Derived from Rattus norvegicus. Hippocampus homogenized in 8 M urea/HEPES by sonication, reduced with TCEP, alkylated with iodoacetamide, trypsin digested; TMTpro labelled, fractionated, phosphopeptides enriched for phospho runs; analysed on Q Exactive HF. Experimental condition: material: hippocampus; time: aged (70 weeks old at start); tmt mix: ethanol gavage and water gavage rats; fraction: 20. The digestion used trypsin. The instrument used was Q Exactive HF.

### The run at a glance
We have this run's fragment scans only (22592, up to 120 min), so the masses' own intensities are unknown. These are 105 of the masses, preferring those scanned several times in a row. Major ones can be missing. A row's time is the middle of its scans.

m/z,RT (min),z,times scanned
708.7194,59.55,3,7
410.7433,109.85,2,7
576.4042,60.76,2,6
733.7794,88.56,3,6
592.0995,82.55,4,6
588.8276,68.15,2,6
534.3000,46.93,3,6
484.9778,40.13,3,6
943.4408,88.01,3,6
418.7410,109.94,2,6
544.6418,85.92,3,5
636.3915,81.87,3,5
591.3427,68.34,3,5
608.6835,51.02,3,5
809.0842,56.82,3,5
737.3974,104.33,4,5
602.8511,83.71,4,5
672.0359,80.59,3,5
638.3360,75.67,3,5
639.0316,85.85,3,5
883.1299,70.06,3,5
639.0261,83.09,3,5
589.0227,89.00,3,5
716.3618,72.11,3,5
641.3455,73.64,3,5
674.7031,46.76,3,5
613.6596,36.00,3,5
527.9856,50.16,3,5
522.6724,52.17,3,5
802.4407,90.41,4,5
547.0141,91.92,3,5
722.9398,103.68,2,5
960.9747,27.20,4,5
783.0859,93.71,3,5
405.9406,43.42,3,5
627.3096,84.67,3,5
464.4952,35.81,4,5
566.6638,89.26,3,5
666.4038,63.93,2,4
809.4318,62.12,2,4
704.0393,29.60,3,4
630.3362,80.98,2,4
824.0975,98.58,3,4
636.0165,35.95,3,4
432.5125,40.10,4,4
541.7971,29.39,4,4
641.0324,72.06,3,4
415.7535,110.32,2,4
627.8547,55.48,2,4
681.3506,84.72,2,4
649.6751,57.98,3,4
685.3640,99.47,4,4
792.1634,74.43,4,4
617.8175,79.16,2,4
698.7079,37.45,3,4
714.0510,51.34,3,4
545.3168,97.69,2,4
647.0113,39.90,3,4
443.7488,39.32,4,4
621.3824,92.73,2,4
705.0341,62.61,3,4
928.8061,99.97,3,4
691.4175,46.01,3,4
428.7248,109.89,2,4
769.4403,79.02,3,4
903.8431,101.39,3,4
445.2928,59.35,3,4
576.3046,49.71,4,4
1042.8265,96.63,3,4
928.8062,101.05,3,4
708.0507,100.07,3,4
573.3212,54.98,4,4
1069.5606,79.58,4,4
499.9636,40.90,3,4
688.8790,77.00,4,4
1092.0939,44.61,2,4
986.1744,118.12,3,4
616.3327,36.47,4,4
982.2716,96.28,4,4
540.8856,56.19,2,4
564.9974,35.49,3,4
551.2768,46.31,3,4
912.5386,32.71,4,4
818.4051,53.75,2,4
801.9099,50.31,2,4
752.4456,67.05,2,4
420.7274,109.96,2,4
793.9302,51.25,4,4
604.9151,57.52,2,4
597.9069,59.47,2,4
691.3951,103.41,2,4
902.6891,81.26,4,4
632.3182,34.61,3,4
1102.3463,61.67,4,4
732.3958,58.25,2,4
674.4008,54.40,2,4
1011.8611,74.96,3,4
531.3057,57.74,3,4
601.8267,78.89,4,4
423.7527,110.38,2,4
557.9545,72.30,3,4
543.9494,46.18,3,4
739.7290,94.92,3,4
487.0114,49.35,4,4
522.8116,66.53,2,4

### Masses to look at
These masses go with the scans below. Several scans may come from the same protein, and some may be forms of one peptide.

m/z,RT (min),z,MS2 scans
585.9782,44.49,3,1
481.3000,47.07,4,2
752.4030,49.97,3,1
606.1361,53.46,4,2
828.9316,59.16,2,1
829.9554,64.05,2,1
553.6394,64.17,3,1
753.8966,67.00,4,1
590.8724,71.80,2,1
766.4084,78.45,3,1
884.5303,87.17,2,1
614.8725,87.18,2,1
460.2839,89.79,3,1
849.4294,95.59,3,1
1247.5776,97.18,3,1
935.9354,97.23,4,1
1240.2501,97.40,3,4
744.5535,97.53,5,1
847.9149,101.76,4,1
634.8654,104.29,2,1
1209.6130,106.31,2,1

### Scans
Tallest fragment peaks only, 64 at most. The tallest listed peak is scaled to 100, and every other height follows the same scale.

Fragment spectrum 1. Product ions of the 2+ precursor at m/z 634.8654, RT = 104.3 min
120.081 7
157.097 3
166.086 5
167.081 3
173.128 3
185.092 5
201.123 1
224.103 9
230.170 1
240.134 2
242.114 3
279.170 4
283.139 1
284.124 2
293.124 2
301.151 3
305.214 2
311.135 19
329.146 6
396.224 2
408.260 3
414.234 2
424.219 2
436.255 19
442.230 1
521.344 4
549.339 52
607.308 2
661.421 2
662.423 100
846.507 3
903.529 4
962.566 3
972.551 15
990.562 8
Best match: [TMTpro]-MLLPSGSLF (99%)
Protein: Roundabout guidance receptor 2 (Robo2, F1M950)
Fragment matches: 166.086 [y1]; 279.170 [y2]; 607.308 [y6]; 436.255 [b1]; 549.339 [b2]; 662.423 [b3]; 846.507 [b5]; 903.529 [b6]; 990.562 [b7]; 972.551 [b7-18]; 408.260 [a1]; 521.344 [a2]; 962.566 [a7]; 157.097 [internal PS-28]; 167.081 [internal PS-18]; 173.128 [internal SL-28]; 185.092 [internal PS]; 201.123 [internal SL]; 224.103 [internal PSG-18]; 242.114 [internal PSG]; 329.146 [internal PSGS]; 442.230 [internal PSGSL]; 120.081 [immonium F]; 305.214 [whole tag]

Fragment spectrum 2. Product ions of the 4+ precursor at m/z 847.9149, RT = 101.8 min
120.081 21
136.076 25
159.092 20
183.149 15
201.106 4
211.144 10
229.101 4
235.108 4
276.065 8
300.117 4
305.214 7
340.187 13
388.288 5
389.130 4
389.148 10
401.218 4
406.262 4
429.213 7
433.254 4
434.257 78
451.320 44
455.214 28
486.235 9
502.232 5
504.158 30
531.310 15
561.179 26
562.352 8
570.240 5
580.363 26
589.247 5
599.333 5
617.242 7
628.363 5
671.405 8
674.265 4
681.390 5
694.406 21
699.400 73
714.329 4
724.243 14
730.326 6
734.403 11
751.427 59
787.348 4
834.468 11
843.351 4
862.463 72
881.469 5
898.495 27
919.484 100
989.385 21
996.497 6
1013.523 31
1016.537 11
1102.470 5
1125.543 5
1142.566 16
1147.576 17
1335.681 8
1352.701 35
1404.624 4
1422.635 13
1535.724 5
Best match: [TMTpro]-EPPAYGPMC[Carbamidomethyl]DILWSDPLEDFGNEK[TMTpro] (99%)
Protein: Protein phosphatase 3 catalytic subunit alpha (Ppp3ca, P63329)
Fragment matches: 451.320 [y1]; 580.363 [y2]; 694.406 [y3]; 751.427 [y4]; 898.495 [y5]; 1013.523 [y6]; 1142.566 [y7]; 1352.701 [y9]; 434.257 [b1]; 531.310 [b2]; 628.363 [b3]; 699.400 [b4]; 862.463 [b5]; 919.484 [b6]; 1016.537 [b7]; 1147.576 [b8]; 1422.635 [b10]; 1535.724 [b11]; 562.352 [y2-18]; 734.403 [y4-17]; 881.469 [y5-17]; 996.497 [y6-17]; 1125.543 [y7-17]; 1335.681 [y9-17]; 681.390 [b4-18]; 1404.624 [b10-18]; 406.262 [a1]; 671.405 [a4]; 834.468 [a5]; 183.149 [internal PL-28]; 201.106 [internal PM-28]; 211.144 [internal PL]; 229.101 [internal PM]; 235.108 [internal AY]; 276.065 [internal C[Carbamidomethyl]D]; 300.117 [internal SDP]; 340.187 [internal PLE]; 389.130 [internal PMC[Carbamidomethyl]]; 389.148 [internal C[Carbamidomethyl]DI]; 429.213 [internal PPAY]; 455.214 [internal DPLE]; 486.235 [internal PPAYG]; 502.232 [internal C[Carbamidomethyl]DIL]; 504.158 [internal PMC[Carbamidomethyl]D]; 617.242 [internal PMC[Carbamidomethyl]DI]; 730.326 [internal PMC[Carbamidomethyl]DIL]; 120.081 [immonium F]; 136.076 [immonium Y]; 159.092 [immonium W]; 305.214 [whole tag]

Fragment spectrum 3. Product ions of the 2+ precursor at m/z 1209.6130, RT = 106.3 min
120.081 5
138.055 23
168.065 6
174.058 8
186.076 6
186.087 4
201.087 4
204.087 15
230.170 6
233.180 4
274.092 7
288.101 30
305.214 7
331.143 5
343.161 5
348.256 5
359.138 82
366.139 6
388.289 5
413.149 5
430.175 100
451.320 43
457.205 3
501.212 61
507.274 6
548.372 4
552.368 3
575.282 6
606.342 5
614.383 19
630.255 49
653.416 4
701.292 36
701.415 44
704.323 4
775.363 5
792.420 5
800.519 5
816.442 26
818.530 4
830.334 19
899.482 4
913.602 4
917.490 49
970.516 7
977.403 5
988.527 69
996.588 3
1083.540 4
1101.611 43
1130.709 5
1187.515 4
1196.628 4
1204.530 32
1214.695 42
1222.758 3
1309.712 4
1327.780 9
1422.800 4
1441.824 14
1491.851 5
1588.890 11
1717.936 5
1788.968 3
Best match: [Acetyl]-MNAAAEAEFNILLATDSYK[TMTpro] (99%)
Protein: Nicotinamide phosphoribosyltransferase (Nampt, Q80Z29)
Fragment matches: 451.320 [y1]; 614.383 [y2]; 701.415 [y3]; 816.442 [y4]; 917.490 [y5]; 988.527 [y6]; 1101.611 [y7]; 1214.695 [y8]; 1327.780 [y9]; 1441.824 [y10]; 1588.890 [y11]; 1717.936 [y12]; 1788.968 [y13]; 174.058 [b1]; 288.101 [b2]; 359.138 [b3]; 430.175 [b4]; 501.212 [b5]; 630.255 [b6]; 701.292 [b7]; 830.334 [b8]; 977.403 [b9]; 1204.530 [b11]; 899.482 [y5-18]; 970.516 [y6-18]; 413.149 [b4-17]; 331.143 [a3]; 186.087 [internal NA]; 201.087 [internal AE]; 343.161 [internal AAAE]; 120.081 [immonium F]; 305.214 [whole tag]

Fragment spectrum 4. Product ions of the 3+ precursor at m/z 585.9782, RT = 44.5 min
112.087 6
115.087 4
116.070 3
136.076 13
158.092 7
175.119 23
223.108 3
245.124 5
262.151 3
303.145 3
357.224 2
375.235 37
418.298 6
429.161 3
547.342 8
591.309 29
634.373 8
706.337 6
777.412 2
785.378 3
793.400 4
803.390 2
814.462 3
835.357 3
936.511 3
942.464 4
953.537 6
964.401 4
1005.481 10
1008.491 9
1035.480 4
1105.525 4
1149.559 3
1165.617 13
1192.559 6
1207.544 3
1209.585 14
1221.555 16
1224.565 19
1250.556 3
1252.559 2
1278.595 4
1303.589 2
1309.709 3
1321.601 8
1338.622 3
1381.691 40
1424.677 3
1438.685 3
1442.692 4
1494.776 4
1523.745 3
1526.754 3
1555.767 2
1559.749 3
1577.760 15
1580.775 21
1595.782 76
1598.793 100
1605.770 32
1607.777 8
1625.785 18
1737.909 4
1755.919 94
Best match: [TMTpro]-LESYRPDTDLSR (99%)
Protein: Cyclin Y (Ccny, A0A8I5ZU57)
Fragment matches: 175.119 [y1]; 262.151 [y2]; 375.235 [y3]; 591.309 [y5]; 706.337 [y6]; 803.390 [y7]; 1209.585 [y10]; 1338.622 [y11]; 418.298 [b1]; 547.342 [b2]; 634.373 [b3]; 953.537 [b5]; 1165.617 [b7]; 1381.691 [b9]; 1494.776 [b10]; 158.092 [y1-17]; 245.124 [y2-17]; 357.224 [y3-18]; 785.378 [y7-18]; 942.464 [y8-17]; 1105.525 [y9-17]; 1192.559 [y10-17]; 1321.601 [y11-17]; 936.511 [b5-17]; 1755.919 [precursor]; 429.161 [internal PDTD]; 112.087 [immonium R-17]; 136.076 [immonium Y]

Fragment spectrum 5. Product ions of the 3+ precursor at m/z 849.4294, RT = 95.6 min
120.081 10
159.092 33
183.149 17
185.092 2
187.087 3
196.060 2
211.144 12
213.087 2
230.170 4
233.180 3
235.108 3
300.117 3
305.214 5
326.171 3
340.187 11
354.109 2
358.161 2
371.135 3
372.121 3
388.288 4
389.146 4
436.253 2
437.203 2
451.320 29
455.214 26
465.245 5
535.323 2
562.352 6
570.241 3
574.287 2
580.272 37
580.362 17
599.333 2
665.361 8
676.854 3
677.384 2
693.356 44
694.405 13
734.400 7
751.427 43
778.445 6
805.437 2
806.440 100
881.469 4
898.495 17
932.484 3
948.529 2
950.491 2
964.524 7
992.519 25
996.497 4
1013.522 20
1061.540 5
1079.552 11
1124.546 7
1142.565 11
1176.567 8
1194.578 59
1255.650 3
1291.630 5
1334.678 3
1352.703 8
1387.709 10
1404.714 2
Against scan 2, this peptide measures about 842.36 Da lighter. The peaks in common include that scan's y1, y2, y3, y4, y5, y6, y7 and y9. Moved by the same mass: scan 2's b10 to 580.272 (b2 here), b11 to 693.356 (b3 here).
Best match: [TMTpro]-C[Carbamidomethyl]DILWSDPLEDFGNEK[TMTpro] (99%)
Protein: Protein phosphatase 3 catalytic subunit alpha (Ppp3ca, P63329)
Fragment matches: 451.320 [y1]; 580.362 [y2]; 694.405 [y3]; 751.427 [y4]; 898.495 [y5]; 1013.522 [y6]; 1142.565 [y7]; 1255.650 [y8]; 1352.703 [y9]; 676.854 [y9^2]; 465.245 [b1]; 580.272 [b2]; 693.356 [b3]; 806.440 [b4]; 992.519 [b5]; 1079.552 [b6]; 1194.578 [b7]; 1291.630 [b8]; 1404.714 [b9]; 562.352 [y2-18]; 677.384 [y3-17]; 734.400 [y4-17]; 881.469 [y5-17]; 996.497 [y6-17]; 1124.546 [y7-18]; 1061.540 [b6-18]; 1176.567 [b7-18]; 665.361 [a3]; 778.445 [a4]; 964.524 [a5]; 183.149 [internal PL-28]; 185.092 [internal DP-28]; 211.144 [internal PL]; 213.087 [internal DP]; 300.117 [internal SDP]; 326.171 [internal DPL]; 340.187 [internal PLE]; 358.161 [internal LED]; 371.135 [internal WSD-18]; 389.146 [internal WSD]; 455.214 [internal DPLE]; 120.081 [immonium F]; 159.092 [immonium W]; 305.214 [whole tag]

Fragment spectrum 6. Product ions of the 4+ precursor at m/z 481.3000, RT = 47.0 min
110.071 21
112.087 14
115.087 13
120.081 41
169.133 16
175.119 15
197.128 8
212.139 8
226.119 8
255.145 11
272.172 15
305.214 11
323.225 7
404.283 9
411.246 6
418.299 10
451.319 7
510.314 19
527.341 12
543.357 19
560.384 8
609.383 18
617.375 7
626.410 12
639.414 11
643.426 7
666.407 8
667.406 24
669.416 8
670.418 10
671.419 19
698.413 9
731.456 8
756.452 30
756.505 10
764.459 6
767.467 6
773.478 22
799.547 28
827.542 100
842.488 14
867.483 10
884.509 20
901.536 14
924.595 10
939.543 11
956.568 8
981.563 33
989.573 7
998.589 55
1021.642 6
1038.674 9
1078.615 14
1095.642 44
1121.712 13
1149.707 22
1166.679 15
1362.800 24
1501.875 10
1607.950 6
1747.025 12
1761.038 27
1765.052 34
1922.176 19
Best match: [TMTpro]-VRPVAPPQFVVRPR (99%)
Protein: Roundabout guidance receptor 2 (Robo2, F1M950)
Fragment matches: 175.119 [y1]; 272.172 [y2]; 527.341 [y4]; 626.410 [y5]; 773.478 [y6]; 901.536 [y7]; 998.589 [y8]; 1095.642 [y9]; 1166.679 [y10]; 1362.800 [y12]; 404.283 [b1]; 560.384 [b2]; 756.505 [b4]; 827.542 [b5]; 924.595 [b6]; 1021.642 [b7]; 1149.707 [b8]; 255.145 [y2-17]; 411.246 [y3-17]; 510.314 [y4-17]; 609.383 [y5-17]; 756.452 [y6-17]; 884.509 [y7-17]; 981.563 [y8-17]; 1078.615 [y9-17]; 1501.875 [y13-17]; 543.357 [b2-17]; 799.547 [a5]; 1121.712 [a8]; 1922.176 [precursor]; 169.133 [internal PV-28]; 197.128 [internal PV]; 226.119 [internal PQ]; 112.087 [immonium R-17]; 120.081 [immonium F]; 305.214 [whole tag]

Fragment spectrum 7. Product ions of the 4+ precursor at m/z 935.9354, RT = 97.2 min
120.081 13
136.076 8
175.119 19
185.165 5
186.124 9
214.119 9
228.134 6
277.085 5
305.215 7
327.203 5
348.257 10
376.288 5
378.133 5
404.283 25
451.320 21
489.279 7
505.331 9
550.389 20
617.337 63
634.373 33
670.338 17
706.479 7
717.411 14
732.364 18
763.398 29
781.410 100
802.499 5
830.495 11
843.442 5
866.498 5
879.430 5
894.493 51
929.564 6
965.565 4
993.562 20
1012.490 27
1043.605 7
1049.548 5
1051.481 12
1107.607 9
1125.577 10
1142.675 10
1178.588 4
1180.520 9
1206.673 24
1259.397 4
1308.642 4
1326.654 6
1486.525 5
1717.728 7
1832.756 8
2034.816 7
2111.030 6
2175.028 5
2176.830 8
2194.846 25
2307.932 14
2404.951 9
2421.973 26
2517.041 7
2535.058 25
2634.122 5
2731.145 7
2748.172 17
Best match: [TMTpro]-VTEM[Oxidation]LVNVLNIC[Carbamidomethyl]SDDELGSEEDGFDGATAAAR plus a sodium ion in place of a proton (+21.982 Da), site not determined (90%)
Protein: Protein phosphatase 3 catalytic subunit alpha (Ppp3ca, P63329)
Fragment matches: 175.119 [y1]; 489.279 [y5]; 617.337 [y7]; 732.364 [y8]; 879.430 [y9]; 1051.481 [y11]; 1180.520 [y12]; 1717.728 [y17]; 1832.756 [y18]; 2034.816 [y20]; 2194.846 [y21]; 2307.932 [y22]; 2421.973 [y23]; 2535.058 [y24]; 2634.122 [y25]; 2748.172 [y26]; 404.283 [b1]; 505.331 [b2]; 634.373 [b3]; 781.410 [b4]; 894.493 [b5]; 993.562 [b6]; 1107.607 [b7]; 1206.673 [b8]; 2175.028 [b16]; 2176.830 [y21-18]; 2404.951 [y23-17]; 2517.041 [y24-18]; 2731.145 [y26-17]; 717.411 [b4-64]; 763.398 [b4-18]; 830.495 [b5-64]; 929.564 [b6-64]; 1043.605 [b7-64]; 1142.675 [b8-64]; 2111.030 [b16-64]; 376.288 [a1]; 866.498 [a5]; 965.565 [a6]; 186.124 [internal VN-28]; 214.119 [internal VN]; 228.134 [internal LN]; 277.085 [internal EM[Oxidation]]; 327.203 [internal LVN]; 378.133 [internal TEM[Oxidation]]; 120.081 [immonium F]; 305.215 [whole tag]

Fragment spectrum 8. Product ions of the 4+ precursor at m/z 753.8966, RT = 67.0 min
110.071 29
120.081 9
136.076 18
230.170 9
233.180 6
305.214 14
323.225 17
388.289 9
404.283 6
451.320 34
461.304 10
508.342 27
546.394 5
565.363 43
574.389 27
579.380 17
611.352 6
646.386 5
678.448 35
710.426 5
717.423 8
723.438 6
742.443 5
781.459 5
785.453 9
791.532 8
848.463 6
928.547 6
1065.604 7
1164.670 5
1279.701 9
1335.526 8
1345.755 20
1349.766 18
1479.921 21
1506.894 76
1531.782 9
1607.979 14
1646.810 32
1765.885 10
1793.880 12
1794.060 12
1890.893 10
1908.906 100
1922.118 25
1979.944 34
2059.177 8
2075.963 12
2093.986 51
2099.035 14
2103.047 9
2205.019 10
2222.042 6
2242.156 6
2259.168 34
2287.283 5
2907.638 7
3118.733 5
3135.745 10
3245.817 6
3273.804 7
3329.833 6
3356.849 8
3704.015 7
Best match: [TMTpro]-VGIPQEHVDHDDFDANQLLNK[TMTpro] (99%)
Protein: Disabled homolog 2 (Dab2, O88797)
Fragment matches: 451.320 [y1]; 565.363 [y2]; 678.448 [y3]; 791.532 [y4]; 404.283 [b1]; 461.304 [b2]; 574.389 [b3]; 928.547 [b6]; 1065.604 [b7]; 1164.670 [b8]; 1279.701 [b9]; 1531.782 [b11]; 1646.810 [b12]; 1793.880 [b13]; 1908.906 [b14]; 1979.944 [b15]; 2093.986 [b16]; 2222.042 [b17]; 1890.893 [b14-18]; 2075.963 [b16-18]; 2205.019 [b17-17]; 546.394 [a3]; 1765.885 [a13]; 110.071 [immonium H]; 120.081 [immonium F]; 305.214 [whole tag]

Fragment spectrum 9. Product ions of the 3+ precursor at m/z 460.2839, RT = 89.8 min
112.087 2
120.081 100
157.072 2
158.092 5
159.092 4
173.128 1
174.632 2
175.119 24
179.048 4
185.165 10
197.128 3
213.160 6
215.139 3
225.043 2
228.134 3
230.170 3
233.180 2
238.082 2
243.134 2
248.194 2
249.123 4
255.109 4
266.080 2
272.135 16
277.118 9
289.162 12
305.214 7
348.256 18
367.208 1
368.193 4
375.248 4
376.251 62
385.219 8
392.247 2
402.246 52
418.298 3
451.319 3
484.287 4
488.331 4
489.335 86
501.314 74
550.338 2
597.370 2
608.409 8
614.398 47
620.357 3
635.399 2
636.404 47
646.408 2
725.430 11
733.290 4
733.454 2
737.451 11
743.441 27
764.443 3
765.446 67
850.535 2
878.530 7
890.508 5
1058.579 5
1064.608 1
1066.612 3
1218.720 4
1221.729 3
Best match: [TMTpro]-AIFEIVLNR (99%)
Protein: U5 small nuclear ribonucleoprotein 200 kDa helicase (Snrnp200, F1LNJ2)
Fragment matches: 175.119 [y1]; 289.162 [y2]; 402.246 [y3]; 501.314 [y4]; 614.398 [y5]; 743.441 [y6]; 890.508 [y7]; 376.251 [b1]; 489.335 [b2]; 636.404 [b3]; 765.446 [b4]; 878.530 [b5]; 158.092 [y1-17]; 272.135 [y2-17]; 385.219 [y3-17]; 484.287 [y4-17]; 597.370 [y5-17]; 725.430 [y6-18]; 348.256 [a1]; 608.409 [a3]; 737.451 [a4]; 850.535 [a5]; 185.165 [internal IV-28]; 213.160 [internal IV]; 215.139 [internal EI-28]; 228.134 [internal LN]; 243.134 [internal EI]; 249.123 [internal FE-28]; 277.118 [internal FE]; 112.087 [immonium R-17]; 120.081 [immonium F]; 305.214 [whole tag]

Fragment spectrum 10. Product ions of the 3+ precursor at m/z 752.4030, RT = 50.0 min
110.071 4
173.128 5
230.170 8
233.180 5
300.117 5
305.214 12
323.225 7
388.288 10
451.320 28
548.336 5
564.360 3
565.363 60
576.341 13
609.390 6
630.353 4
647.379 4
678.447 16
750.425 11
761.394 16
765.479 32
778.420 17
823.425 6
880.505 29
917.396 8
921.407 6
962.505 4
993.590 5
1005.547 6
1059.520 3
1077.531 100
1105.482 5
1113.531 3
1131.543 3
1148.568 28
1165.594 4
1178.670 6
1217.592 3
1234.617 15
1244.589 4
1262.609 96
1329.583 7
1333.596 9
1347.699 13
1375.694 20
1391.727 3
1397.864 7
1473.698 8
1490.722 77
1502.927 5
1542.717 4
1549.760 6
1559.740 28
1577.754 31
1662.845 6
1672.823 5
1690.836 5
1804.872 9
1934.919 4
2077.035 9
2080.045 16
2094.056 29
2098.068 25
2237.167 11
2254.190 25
Best match: [TMTpro]-RDAMPSDANLN[Deamidated]SINK[TMTpro] (99%)
Protein: Protein phosphatase 3 catalytic subunit alpha (Ppp3ca, P63329)
Fragment matches: 451.320 [y1]; 565.363 [y2]; 678.447 [y3]; 765.479 [y4]; 880.505 [y5]; 993.590 [y6]; 1178.670 [y8]; 576.341 [b2]; 647.379 [b3]; 778.420 [b4]; 962.505 [b6]; 1077.531 [b7]; 1148.568 [b8]; 1262.609 [b9]; 1375.694 [b10]; 1490.722 [b11]; 1577.754 [b12]; 1690.836 [b13]; 1804.872 [b14]; 548.336 [y2-17]; 1662.845 [y13-17]; 630.353 [b3-17]; 761.394 [b4-17]; 1059.520 [b7-18]; 1131.543 [b8-17]; 1473.698 [b11-17]; 1559.740 [b12-18]; 1672.823 [b13-18]; 750.425 [a4]; 1234.617 [a9]; 1347.699 [a10]; 1549.760 [a12]; 300.117 [internal PSD]; 305.214 [whole tag]

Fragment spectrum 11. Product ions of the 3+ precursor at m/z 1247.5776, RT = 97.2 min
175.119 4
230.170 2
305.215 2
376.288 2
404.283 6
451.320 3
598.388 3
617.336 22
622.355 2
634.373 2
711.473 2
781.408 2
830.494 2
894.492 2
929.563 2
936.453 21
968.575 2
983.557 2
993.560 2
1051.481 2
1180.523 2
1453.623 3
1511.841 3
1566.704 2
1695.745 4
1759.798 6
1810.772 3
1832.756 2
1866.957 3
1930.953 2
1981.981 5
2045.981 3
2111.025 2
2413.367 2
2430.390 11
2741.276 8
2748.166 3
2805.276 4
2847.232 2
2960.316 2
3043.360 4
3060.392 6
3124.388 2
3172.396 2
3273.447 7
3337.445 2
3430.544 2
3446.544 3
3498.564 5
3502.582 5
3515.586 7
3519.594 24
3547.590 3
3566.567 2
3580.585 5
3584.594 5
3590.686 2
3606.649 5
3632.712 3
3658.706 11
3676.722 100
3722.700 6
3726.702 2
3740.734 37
Best match: [TMTpro]-VTEM[Oxidation]LVNVLNIC[Carbamidomethyl]SDDELGSEEDGFDGATAAAR, carrying a sodium ion in place of a proton (+21.982 Da) at an undetermined site (40%)
Protein: Protein phosphatase 3 catalytic subunit alpha (Ppp3ca, P63329), if the peptide is right
Fragment matches: 175.119 [y1]; 617.336 [y7]; 936.453 [y10]; 1051.481 [y11]; 1180.523 [y12]; 1453.623 [y15]; 1566.704 [y16]; 1695.745 [y17]; 1810.772 [y18]; 2748.166 [y26]; 2847.232 [y27]; 2960.316 [y28]; 3337.445 [y31]; 404.283 [b1]; 634.373 [b3]; 781.408 [b4]; 894.492 [b5]; 993.560 [b6]; 1930.953 [b14]; 2045.981 [b15]; 2805.276 [b22]; 3124.388 [b25]; 3043.360 [y29-64]; 3172.396 [y30-64]; 3273.447 [y31-64]; 830.494 [b5-64]; 929.563 [b6-64]; 1866.957 [b14-64]; 1981.981 [b15-64]; 2111.025 [b16-64]; 2741.276 [b22-64]; 3060.392 [b25-64]; 376.288 [a1]; 3740.734 [precursor]; 305.215 [whole tag]

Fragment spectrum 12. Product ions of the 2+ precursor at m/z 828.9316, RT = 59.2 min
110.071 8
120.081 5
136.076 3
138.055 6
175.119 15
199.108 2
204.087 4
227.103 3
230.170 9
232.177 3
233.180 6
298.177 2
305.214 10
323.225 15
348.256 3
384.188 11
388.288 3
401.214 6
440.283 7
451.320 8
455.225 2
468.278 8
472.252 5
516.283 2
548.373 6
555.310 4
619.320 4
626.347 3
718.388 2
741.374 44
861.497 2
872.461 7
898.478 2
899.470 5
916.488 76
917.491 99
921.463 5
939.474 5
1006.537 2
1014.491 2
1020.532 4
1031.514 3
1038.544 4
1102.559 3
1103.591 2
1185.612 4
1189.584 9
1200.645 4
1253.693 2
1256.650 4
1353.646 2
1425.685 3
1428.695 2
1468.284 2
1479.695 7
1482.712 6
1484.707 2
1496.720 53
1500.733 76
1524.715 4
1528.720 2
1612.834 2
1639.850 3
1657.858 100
Best match: [TMTpro]-YSADPTVFAPER (99%)
Protein: Receptor tyrosine-protein kinase erbB-4 (Erbb4, Q62956)
Fragment matches: 175.119 [y1]; 401.214 [y3]; 472.252 [y4]; 619.320 [y5]; 718.388 [y6]; 916.488 [y8]; 1031.514 [y9]; 1102.559 [y10]; 1189.584 [y11]; 468.278 [b1]; 555.310 [b2]; 626.347 [b3]; 741.374 [b4]; 939.474 [b6]; 1038.544 [b7]; 1185.612 [b8]; 1256.650 [b9]; 384.188 [y3-17]; 455.225 [y4-17]; 898.478 [y8-18]; 899.470 [y8-17]; 1014.491 [y9-17]; 921.463 [b6-18]; 1020.532 [b7-18]; 440.283 [a1]; 298.177 [internal PTV]; 516.283 [internal PTVFA]; 120.081 [immonium F]; 136.076 [immonium Y]; 305.214 [whole tag]

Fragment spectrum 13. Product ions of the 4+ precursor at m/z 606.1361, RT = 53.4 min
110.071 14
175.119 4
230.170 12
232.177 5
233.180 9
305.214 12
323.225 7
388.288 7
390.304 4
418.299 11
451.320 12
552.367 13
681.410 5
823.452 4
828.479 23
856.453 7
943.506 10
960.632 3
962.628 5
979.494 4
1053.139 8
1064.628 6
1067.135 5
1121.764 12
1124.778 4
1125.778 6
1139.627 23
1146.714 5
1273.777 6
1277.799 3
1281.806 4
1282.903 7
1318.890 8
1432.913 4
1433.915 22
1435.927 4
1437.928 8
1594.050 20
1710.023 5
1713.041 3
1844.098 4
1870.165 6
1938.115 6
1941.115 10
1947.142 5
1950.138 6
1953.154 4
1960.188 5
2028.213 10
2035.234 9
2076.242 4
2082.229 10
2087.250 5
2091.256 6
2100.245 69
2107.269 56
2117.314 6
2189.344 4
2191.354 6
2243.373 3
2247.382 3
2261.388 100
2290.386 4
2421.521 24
Best match: [TMTpro]-LK[TMTpro]K[TMTpro]PVDFETK[TMTpro] (99%)
Protein: Cadherin 11 (Cdh11, F1MAH6)
Fragment matches: 451.320 [y1]; 552.367 [y2]; 681.410 [y3]; 828.479 [y4]; 943.506 [y5]; 1139.627 [y7]; 418.299 [b1]; 1282.903 [b3]; 1594.050 [b6]; 1870.165 [b8]; 390.304 [a1]; 2421.521 [precursor]; 305.214 [whole tag]

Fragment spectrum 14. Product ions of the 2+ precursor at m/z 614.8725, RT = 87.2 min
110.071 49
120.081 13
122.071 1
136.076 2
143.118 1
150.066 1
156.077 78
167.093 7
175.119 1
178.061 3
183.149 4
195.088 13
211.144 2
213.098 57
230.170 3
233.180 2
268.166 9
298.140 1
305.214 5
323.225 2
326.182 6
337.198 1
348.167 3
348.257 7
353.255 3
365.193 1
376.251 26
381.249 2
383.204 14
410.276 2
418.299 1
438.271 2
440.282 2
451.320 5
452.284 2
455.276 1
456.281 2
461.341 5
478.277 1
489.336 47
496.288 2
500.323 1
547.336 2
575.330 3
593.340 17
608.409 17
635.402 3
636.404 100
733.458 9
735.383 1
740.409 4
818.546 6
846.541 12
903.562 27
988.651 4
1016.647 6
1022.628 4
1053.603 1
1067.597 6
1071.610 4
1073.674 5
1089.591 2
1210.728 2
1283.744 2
Best match: [TMTpro]-ALFPLGLGH (99%)
Protein: Ubiquinone biosynthesis monooxygenase COQ6, mitochondrial (Coq6, Q68FU7)
Fragment matches: 156.077 [y1]; 213.098 [y2]; 326.182 [y3]; 383.204 [y4]; 496.288 [y5]; 593.340 [y6]; 740.409 [y7]; 376.251 [b1]; 489.336 [b2]; 636.404 [b3]; 733.458 [b4]; 846.541 [b5]; 903.562 [b6]; 1016.647 [b7]; 1073.674 [b8]; 195.088 [y2-18]; 365.193 [y4-18]; 348.257 [a1]; 461.341 [a2]; 608.409 [a3]; 818.546 [a5]; 988.651 [a7]; 183.149 [internal PL-28]; 211.144 [internal PL]; 268.166 [internal PLG]; 381.249 [internal PLGL]; 438.271 [internal PLGLG]; 110.071 [immonium H]; 120.081 [immonium F]; 305.214 [whole tag]

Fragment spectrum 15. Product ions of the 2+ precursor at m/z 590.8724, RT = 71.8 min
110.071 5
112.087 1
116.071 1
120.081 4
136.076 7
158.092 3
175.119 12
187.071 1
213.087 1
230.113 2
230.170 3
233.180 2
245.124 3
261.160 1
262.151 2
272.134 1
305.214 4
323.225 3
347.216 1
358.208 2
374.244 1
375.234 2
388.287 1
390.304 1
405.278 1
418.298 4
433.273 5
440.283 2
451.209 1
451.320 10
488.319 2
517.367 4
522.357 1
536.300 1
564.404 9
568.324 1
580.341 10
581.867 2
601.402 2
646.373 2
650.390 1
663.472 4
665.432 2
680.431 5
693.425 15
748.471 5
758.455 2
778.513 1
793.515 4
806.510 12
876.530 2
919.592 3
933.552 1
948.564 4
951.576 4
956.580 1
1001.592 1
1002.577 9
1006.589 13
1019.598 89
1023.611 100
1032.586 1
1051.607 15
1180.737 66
Best match: [TMTpro]-QFLLLSR (99%)
Protein: E3 ubiquitin-protein ligase HECTD3 (Hectd3, F1LVZ9)
Fragment matches: 175.119 [y1]; 262.151 [y2]; 375.234 [y3]; 488.319 [y4]; 601.402 [y5]; 748.471 [y6]; 433.273 [b1]; 580.341 [b2]; 693.425 [b3]; 806.510 [b4]; 919.592 [b5]; 158.092 [y1-17]; 245.124 [y2-17]; 358.208 [y3-17]; 405.278 [a1]; 665.432 [a3]; 778.513 [a4]; 581.867 [precursor-18^2]; 1180.737 [precursor]; 112.087 [immonium R-17]; 120.081 [immonium F]; 305.214 [whole tag]

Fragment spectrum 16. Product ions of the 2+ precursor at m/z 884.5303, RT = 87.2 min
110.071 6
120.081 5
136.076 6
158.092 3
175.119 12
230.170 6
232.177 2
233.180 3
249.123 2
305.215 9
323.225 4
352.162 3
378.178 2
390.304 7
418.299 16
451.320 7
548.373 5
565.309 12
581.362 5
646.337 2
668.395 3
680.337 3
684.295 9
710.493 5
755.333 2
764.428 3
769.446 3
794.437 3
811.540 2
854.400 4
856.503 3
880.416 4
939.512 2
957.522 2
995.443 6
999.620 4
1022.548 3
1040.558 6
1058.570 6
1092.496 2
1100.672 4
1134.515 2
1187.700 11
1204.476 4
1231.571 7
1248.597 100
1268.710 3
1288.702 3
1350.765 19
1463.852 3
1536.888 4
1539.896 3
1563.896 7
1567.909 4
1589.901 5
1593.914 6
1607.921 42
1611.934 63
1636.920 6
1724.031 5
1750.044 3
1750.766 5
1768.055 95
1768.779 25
Best match: [TMTpro]-LYSTSTTPLVLLR (99%)
Protein: Ubiquinone biosynthesis monooxygenase COQ6, mitochondrial (Coq6, Q68FU7)
Fragment matches: 175.119 [y1]; 710.493 [y6]; 811.540 [y7]; 999.620 [y9]; 1100.672 [y10]; 1187.700 [y11]; 1350.765 [y12]; 418.299 [b1]; 581.362 [b2]; 668.395 [b3]; 769.446 [b4]; 957.522 [b6]; 1058.570 [b7]; 1268.710 [b9]; 158.092 [y1-17]; 939.512 [b6-18]; 1040.558 [b7-18]; 390.304 [a1]; 1768.055 [precursor]; 136.076 [immonium Y]; 305.215 [whole tag]

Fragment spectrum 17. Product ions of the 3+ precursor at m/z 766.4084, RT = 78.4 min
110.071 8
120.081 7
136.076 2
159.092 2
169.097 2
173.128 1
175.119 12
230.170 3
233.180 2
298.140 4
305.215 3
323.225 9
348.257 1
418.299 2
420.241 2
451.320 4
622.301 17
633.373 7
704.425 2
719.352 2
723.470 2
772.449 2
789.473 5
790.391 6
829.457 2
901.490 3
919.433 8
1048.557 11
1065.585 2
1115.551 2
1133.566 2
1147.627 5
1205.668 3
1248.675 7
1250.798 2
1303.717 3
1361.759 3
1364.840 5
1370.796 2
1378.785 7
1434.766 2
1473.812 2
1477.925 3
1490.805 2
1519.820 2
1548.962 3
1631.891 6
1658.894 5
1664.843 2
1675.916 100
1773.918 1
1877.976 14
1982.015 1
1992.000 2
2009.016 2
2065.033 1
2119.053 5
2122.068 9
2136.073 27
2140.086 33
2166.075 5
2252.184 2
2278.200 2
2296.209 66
Best match: [TMTpro]-DSDPAELTVFERPTFLR (99%)
Protein: Roundabout guidance receptor 2 (Robo2, F1M950)
Fragment matches: 175.119 [y1]; 633.373 [y5]; 789.473 [y6]; 1065.585 [y8]; 1378.785 [y11]; 1675.916 [y14]; 1877.976 [y16]; 420.241 [b1]; 622.301 [b3]; 719.352 [b4]; 790.391 [b5]; 919.433 [b6]; 1133.566 [b8]; 1664.843 [b12]; 772.449 [y6-17]; 901.490 [y7-17]; 1048.557 [y8-17]; 1147.627 [y9-17]; 1248.675 [y10-17]; 1361.759 [y11-17]; 1490.805 [y12-17]; 1658.894 [y14-17]; 829.457 [y14-18^2]; 1773.918 [y15-17]; 1115.551 [b8-18]; 1992.000 [b15-18]; 169.097 [internal PA]; 298.140 [internal PAE]; 120.081 [immonium F]; 305.215 [whole tag]

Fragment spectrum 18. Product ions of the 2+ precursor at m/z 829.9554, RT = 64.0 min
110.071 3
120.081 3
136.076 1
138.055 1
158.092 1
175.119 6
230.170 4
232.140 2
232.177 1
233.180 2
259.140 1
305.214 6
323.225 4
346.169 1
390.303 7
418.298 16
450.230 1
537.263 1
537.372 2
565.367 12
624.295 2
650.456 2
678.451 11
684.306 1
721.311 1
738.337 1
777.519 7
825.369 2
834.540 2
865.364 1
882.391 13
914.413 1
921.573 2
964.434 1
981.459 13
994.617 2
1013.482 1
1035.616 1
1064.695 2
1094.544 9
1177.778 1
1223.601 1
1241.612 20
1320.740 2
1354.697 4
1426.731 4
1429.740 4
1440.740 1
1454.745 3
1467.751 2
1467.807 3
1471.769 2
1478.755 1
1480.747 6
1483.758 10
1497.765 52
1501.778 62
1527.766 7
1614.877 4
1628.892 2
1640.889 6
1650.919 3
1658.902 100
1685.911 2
Best match: [TMTpro]-LFIVGSNSSSSTR (99%)
Protein: Glutamate--cysteine ligase regulatory subunit (Gclm, P48508)
Fragment matches: 175.119 [y1]; 450.230 [y4]; 537.263 [y5]; 624.295 [y6]; 738.337 [y7]; 825.369 [y8]; 882.391 [y9]; 981.459 [y10]; 1094.544 [y11]; 1241.612 [y12]; 418.298 [b1]; 565.367 [b2]; 678.451 [b3]; 777.519 [b4]; 834.540 [b5]; 921.573 [b6]; 1035.616 [b7]; 158.092 [y1-17]; 259.140 [y2-17]; 346.169 [y3-17]; 721.311 [y7-17]; 865.364 [y9-17]; 964.434 [y10-17]; 1223.601 [y12-18]; 390.303 [a1]; 537.372 [a2]; 650.456 [a3]; 1658.902 [precursor]; 120.081 [immonium F]; 305.214 [whole tag]

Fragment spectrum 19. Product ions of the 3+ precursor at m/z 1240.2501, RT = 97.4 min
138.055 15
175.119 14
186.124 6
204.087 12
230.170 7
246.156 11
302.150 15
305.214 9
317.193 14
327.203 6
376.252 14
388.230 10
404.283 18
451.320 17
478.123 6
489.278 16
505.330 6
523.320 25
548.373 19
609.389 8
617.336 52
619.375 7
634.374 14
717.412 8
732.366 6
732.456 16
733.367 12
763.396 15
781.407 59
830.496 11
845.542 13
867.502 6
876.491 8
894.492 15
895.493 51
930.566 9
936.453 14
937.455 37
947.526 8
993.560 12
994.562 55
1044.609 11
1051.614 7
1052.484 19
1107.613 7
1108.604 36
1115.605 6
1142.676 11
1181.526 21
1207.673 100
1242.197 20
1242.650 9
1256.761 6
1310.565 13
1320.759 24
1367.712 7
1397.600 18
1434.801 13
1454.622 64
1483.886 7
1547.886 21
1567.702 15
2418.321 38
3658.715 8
Relative to scan 7, this peptide measures about 21.98 Da lighter. The peaks in common include that scan's b4, b5, b6, b7, y1, y5, y7 and y8.
Best match: [TMTpro]-VTEM[Oxidation]LVNVLNIC[Carbamidomethyl]SDDELGSEEDGFDGATAAAR (90%)
Protein: Protein phosphatase 3 catalytic subunit alpha (Ppp3ca, P63329)
Fragment matches: 175.119 [y1]; 246.156 [y2]; 317.193 [y3]; 388.230 [y4]; 489.278 [y5]; 617.336 [y7]; 732.366 [y8]; 936.453 [y10]; 404.283 [b1]; 505.330 [b2]; 634.374 [b3]; 781.407 [b4]; 894.492 [b5]; 993.560 [b6]; 1107.613 [b7]; 717.412 [b4-64]; 763.396 [b4-18]; 830.496 [b5-64]; 1142.676 [b8-64]; 327.203 [internal LVN]; 478.123 [internal C[Carbamidomethyl]SDD]; 305.214 [whole tag]

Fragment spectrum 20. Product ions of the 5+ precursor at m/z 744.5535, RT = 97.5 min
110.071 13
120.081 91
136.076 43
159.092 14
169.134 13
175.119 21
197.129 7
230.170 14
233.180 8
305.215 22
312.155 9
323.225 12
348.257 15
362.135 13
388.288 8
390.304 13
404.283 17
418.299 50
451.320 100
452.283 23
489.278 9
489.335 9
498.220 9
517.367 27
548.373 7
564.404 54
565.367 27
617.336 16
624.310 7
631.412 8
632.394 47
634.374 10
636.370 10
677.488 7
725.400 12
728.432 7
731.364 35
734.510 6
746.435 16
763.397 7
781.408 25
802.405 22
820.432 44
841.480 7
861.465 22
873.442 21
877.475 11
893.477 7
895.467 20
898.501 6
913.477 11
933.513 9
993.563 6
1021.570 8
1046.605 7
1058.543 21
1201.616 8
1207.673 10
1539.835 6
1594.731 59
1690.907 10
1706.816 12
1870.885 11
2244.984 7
The same neutral mass as scan 19, in a different charge state and at about the same time. Recurring here: scan 19's b1, b3, b4, b6, y1, y5 and y7.
Best match: [TMTpro]-VTEM[Oxidation]LVNVLNIC[Carbamidomethyl]SDDELGSEEDGFDGATAAAR (60%)
Protein: Protein phosphatase 3 catalytic subunit alpha (Ppp3ca, P63329), if the peptide is right
Fragment matches: 175.119 [y1]; 489.278 [y5]; 617.336 [y7]; 404.283 [b1]; 634.374 [b3]; 781.408 [b4]; 993.563 [b6]; 763.397 [b4-18]; 120.081 [immonium F]; 305.215 [whole tag]

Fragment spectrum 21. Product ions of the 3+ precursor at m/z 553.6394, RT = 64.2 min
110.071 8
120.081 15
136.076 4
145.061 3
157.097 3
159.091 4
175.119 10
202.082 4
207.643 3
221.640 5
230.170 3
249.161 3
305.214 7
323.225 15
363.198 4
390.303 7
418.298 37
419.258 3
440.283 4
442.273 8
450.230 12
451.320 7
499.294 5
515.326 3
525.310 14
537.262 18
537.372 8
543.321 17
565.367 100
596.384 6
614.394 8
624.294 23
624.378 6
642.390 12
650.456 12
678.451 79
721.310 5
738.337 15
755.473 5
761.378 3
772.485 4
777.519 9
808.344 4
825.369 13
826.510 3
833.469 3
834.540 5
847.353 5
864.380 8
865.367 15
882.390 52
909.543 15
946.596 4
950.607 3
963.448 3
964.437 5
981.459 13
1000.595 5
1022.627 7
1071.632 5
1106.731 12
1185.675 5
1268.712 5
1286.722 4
The same neutral mass as scan 18, in a different charge state and at about the same time. The peaks in common include scan 18's y1, y4, y5, y6, y7, y8, y9 and y10.
Best match: [TMTpro]-LFIVGSNSSSSTR (99%)
Protein: Glutamate--cysteine ligase regulatory subunit (Gclm, P48508)
Fragment matches: 175.119 [y1]; 363.198 [y3]; 450.230 [y4]; 537.262 [y5]; 624.294 [y6]; 738.337 [y7]; 825.369 [y8]; 882.390 [y9]; 981.459 [y10]; 418.298 [b1]; 565.367 [b2]; 678.451 [b3]; 777.519 [b4]; 834.540 [b5]; 721.310 [y7-17]; 808.344 [y8-17]; 864.380 [y9-18]; 865.367 [y9-17]; 963.448 [y10-18]; 964.437 [y10-17]; 390.303 [a1]; 537.372 [a2]; 650.456 [a3]; 145.061 [internal GS]; 157.097 [internal VG]; 202.082 [internal SN]; 120.081 [immonium F]; 305.214 [whole tag]

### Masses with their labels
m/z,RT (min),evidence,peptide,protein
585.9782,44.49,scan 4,[TMTpro]-LESYRPDTDLSR,Ccny
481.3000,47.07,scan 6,[TMTpro]-VRPVAPPQFVVRPR,Robo2
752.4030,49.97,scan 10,[TMTpro]-RDAMPSDANLN[Deamidated]SINK[TMTpro],Ppp3ca
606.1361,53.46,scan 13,[TMTpro]-LK[TMTpro]K[TMTpro]PVDFETK[TMTpro],Cdh11
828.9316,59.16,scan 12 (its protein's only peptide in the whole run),[TMTpro]-YSADPTVFAPER,Erbb4 (rests on one peptide)
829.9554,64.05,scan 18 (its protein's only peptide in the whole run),[TMTpro]-LFIVGSNSSSSTR,Gclm (rests on one peptide)
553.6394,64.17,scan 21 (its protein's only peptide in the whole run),[TMTpro]-LFIVGSNSSSSTR,Gclm (rests on one peptide)
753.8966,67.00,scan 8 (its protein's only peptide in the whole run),[TMTpro]-VGIPQEHVDHDDFDANQLLNK[TMTpro],Dab2 (rests on one peptide)
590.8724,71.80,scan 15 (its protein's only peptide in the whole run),[TMTpro]-QFLLLSR,Hectd3 (rests on one peptide)
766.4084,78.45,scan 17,[TMTpro]-DSDPAELTVFERPTFLR,Robo2
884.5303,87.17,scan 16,[TMTpro]-LYSTSTTPLVLLR,Coq6
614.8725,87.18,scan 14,[TMTpro]-ALFPLGLGH,Coq6
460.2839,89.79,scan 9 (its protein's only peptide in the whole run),[TMTpro]-AIFEIVLNR,Snrnp200 (rests on one peptide)
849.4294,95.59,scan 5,[TMTpro]-C[Carbamidomethyl]DILWSDPLEDFGNEK[TMTpro],Ppp3ca
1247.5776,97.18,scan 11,"[TMTpro]-VTEM[Oxidation]LVNVLNIC[Carbamidomethyl]SDDELGSEEDGFDGATAAAR and a sodium ion in place of a proton (+21.982 Da), position not fixed by the fragments (only a guess)","Ppp3ca, if the peptide is right"
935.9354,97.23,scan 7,"[TMTpro]-VTEM[Oxidation]LVNVLNIC[Carbamidomethyl]SDDELGSEEDGFDGATAAAR and a sodium ion in place of a proton (+21.982 Da), position not fixed by the fragments",Ppp3ca
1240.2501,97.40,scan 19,[TMTpro]-VTEM[Oxidation]LVNVLNIC[Carbamidomethyl]SDDELGSEEDGFDGATAAAR,Ppp3ca
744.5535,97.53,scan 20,[TMTpro]-VTEM[Oxidation]LVNVLNIC[Carbamidomethyl]SDDELGSEEDGFDGATAAAR (uncertain),"Ppp3ca, if the peptide is right"
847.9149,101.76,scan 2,[TMTpro]-EPPAYGPMC[Carbamidomethyl]DILWSDPLEDFGNEK[TMTpro],Ppp3ca
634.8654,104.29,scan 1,[TMTpro]-MLLPSGSLF,Robo2
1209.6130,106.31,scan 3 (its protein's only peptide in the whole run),[Acetyl]-MNAAAEAEFNILLATDSYK[TMTpro],Nampt (rests on one peptide)

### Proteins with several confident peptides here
- Scans 1, 6 and 17: 3 peptides of Roundabout guidance receptor 2 (Robo2, F1M950). These scans cover residues 83-91, 213-229 and 312-325 of its 1533 residues.
- Scans 2, 5, 7, 10 and 19: 4 peptides of Protein phosphatase 3 catalytic subunit alpha (Ppp3ca, P63329). These scans cover residues 220-243, 361-392 and 487-501 of its 521 residues. Scans 11 and 20 may belong here too.
- Scans 14 and 16: 2 peptides of Ubiquinone biosynthesis monooxygenase COQ6, mitochondrial (Coq6, Q68FU7). These scans cover residues 352-360 and 441-453 of its 476 residues.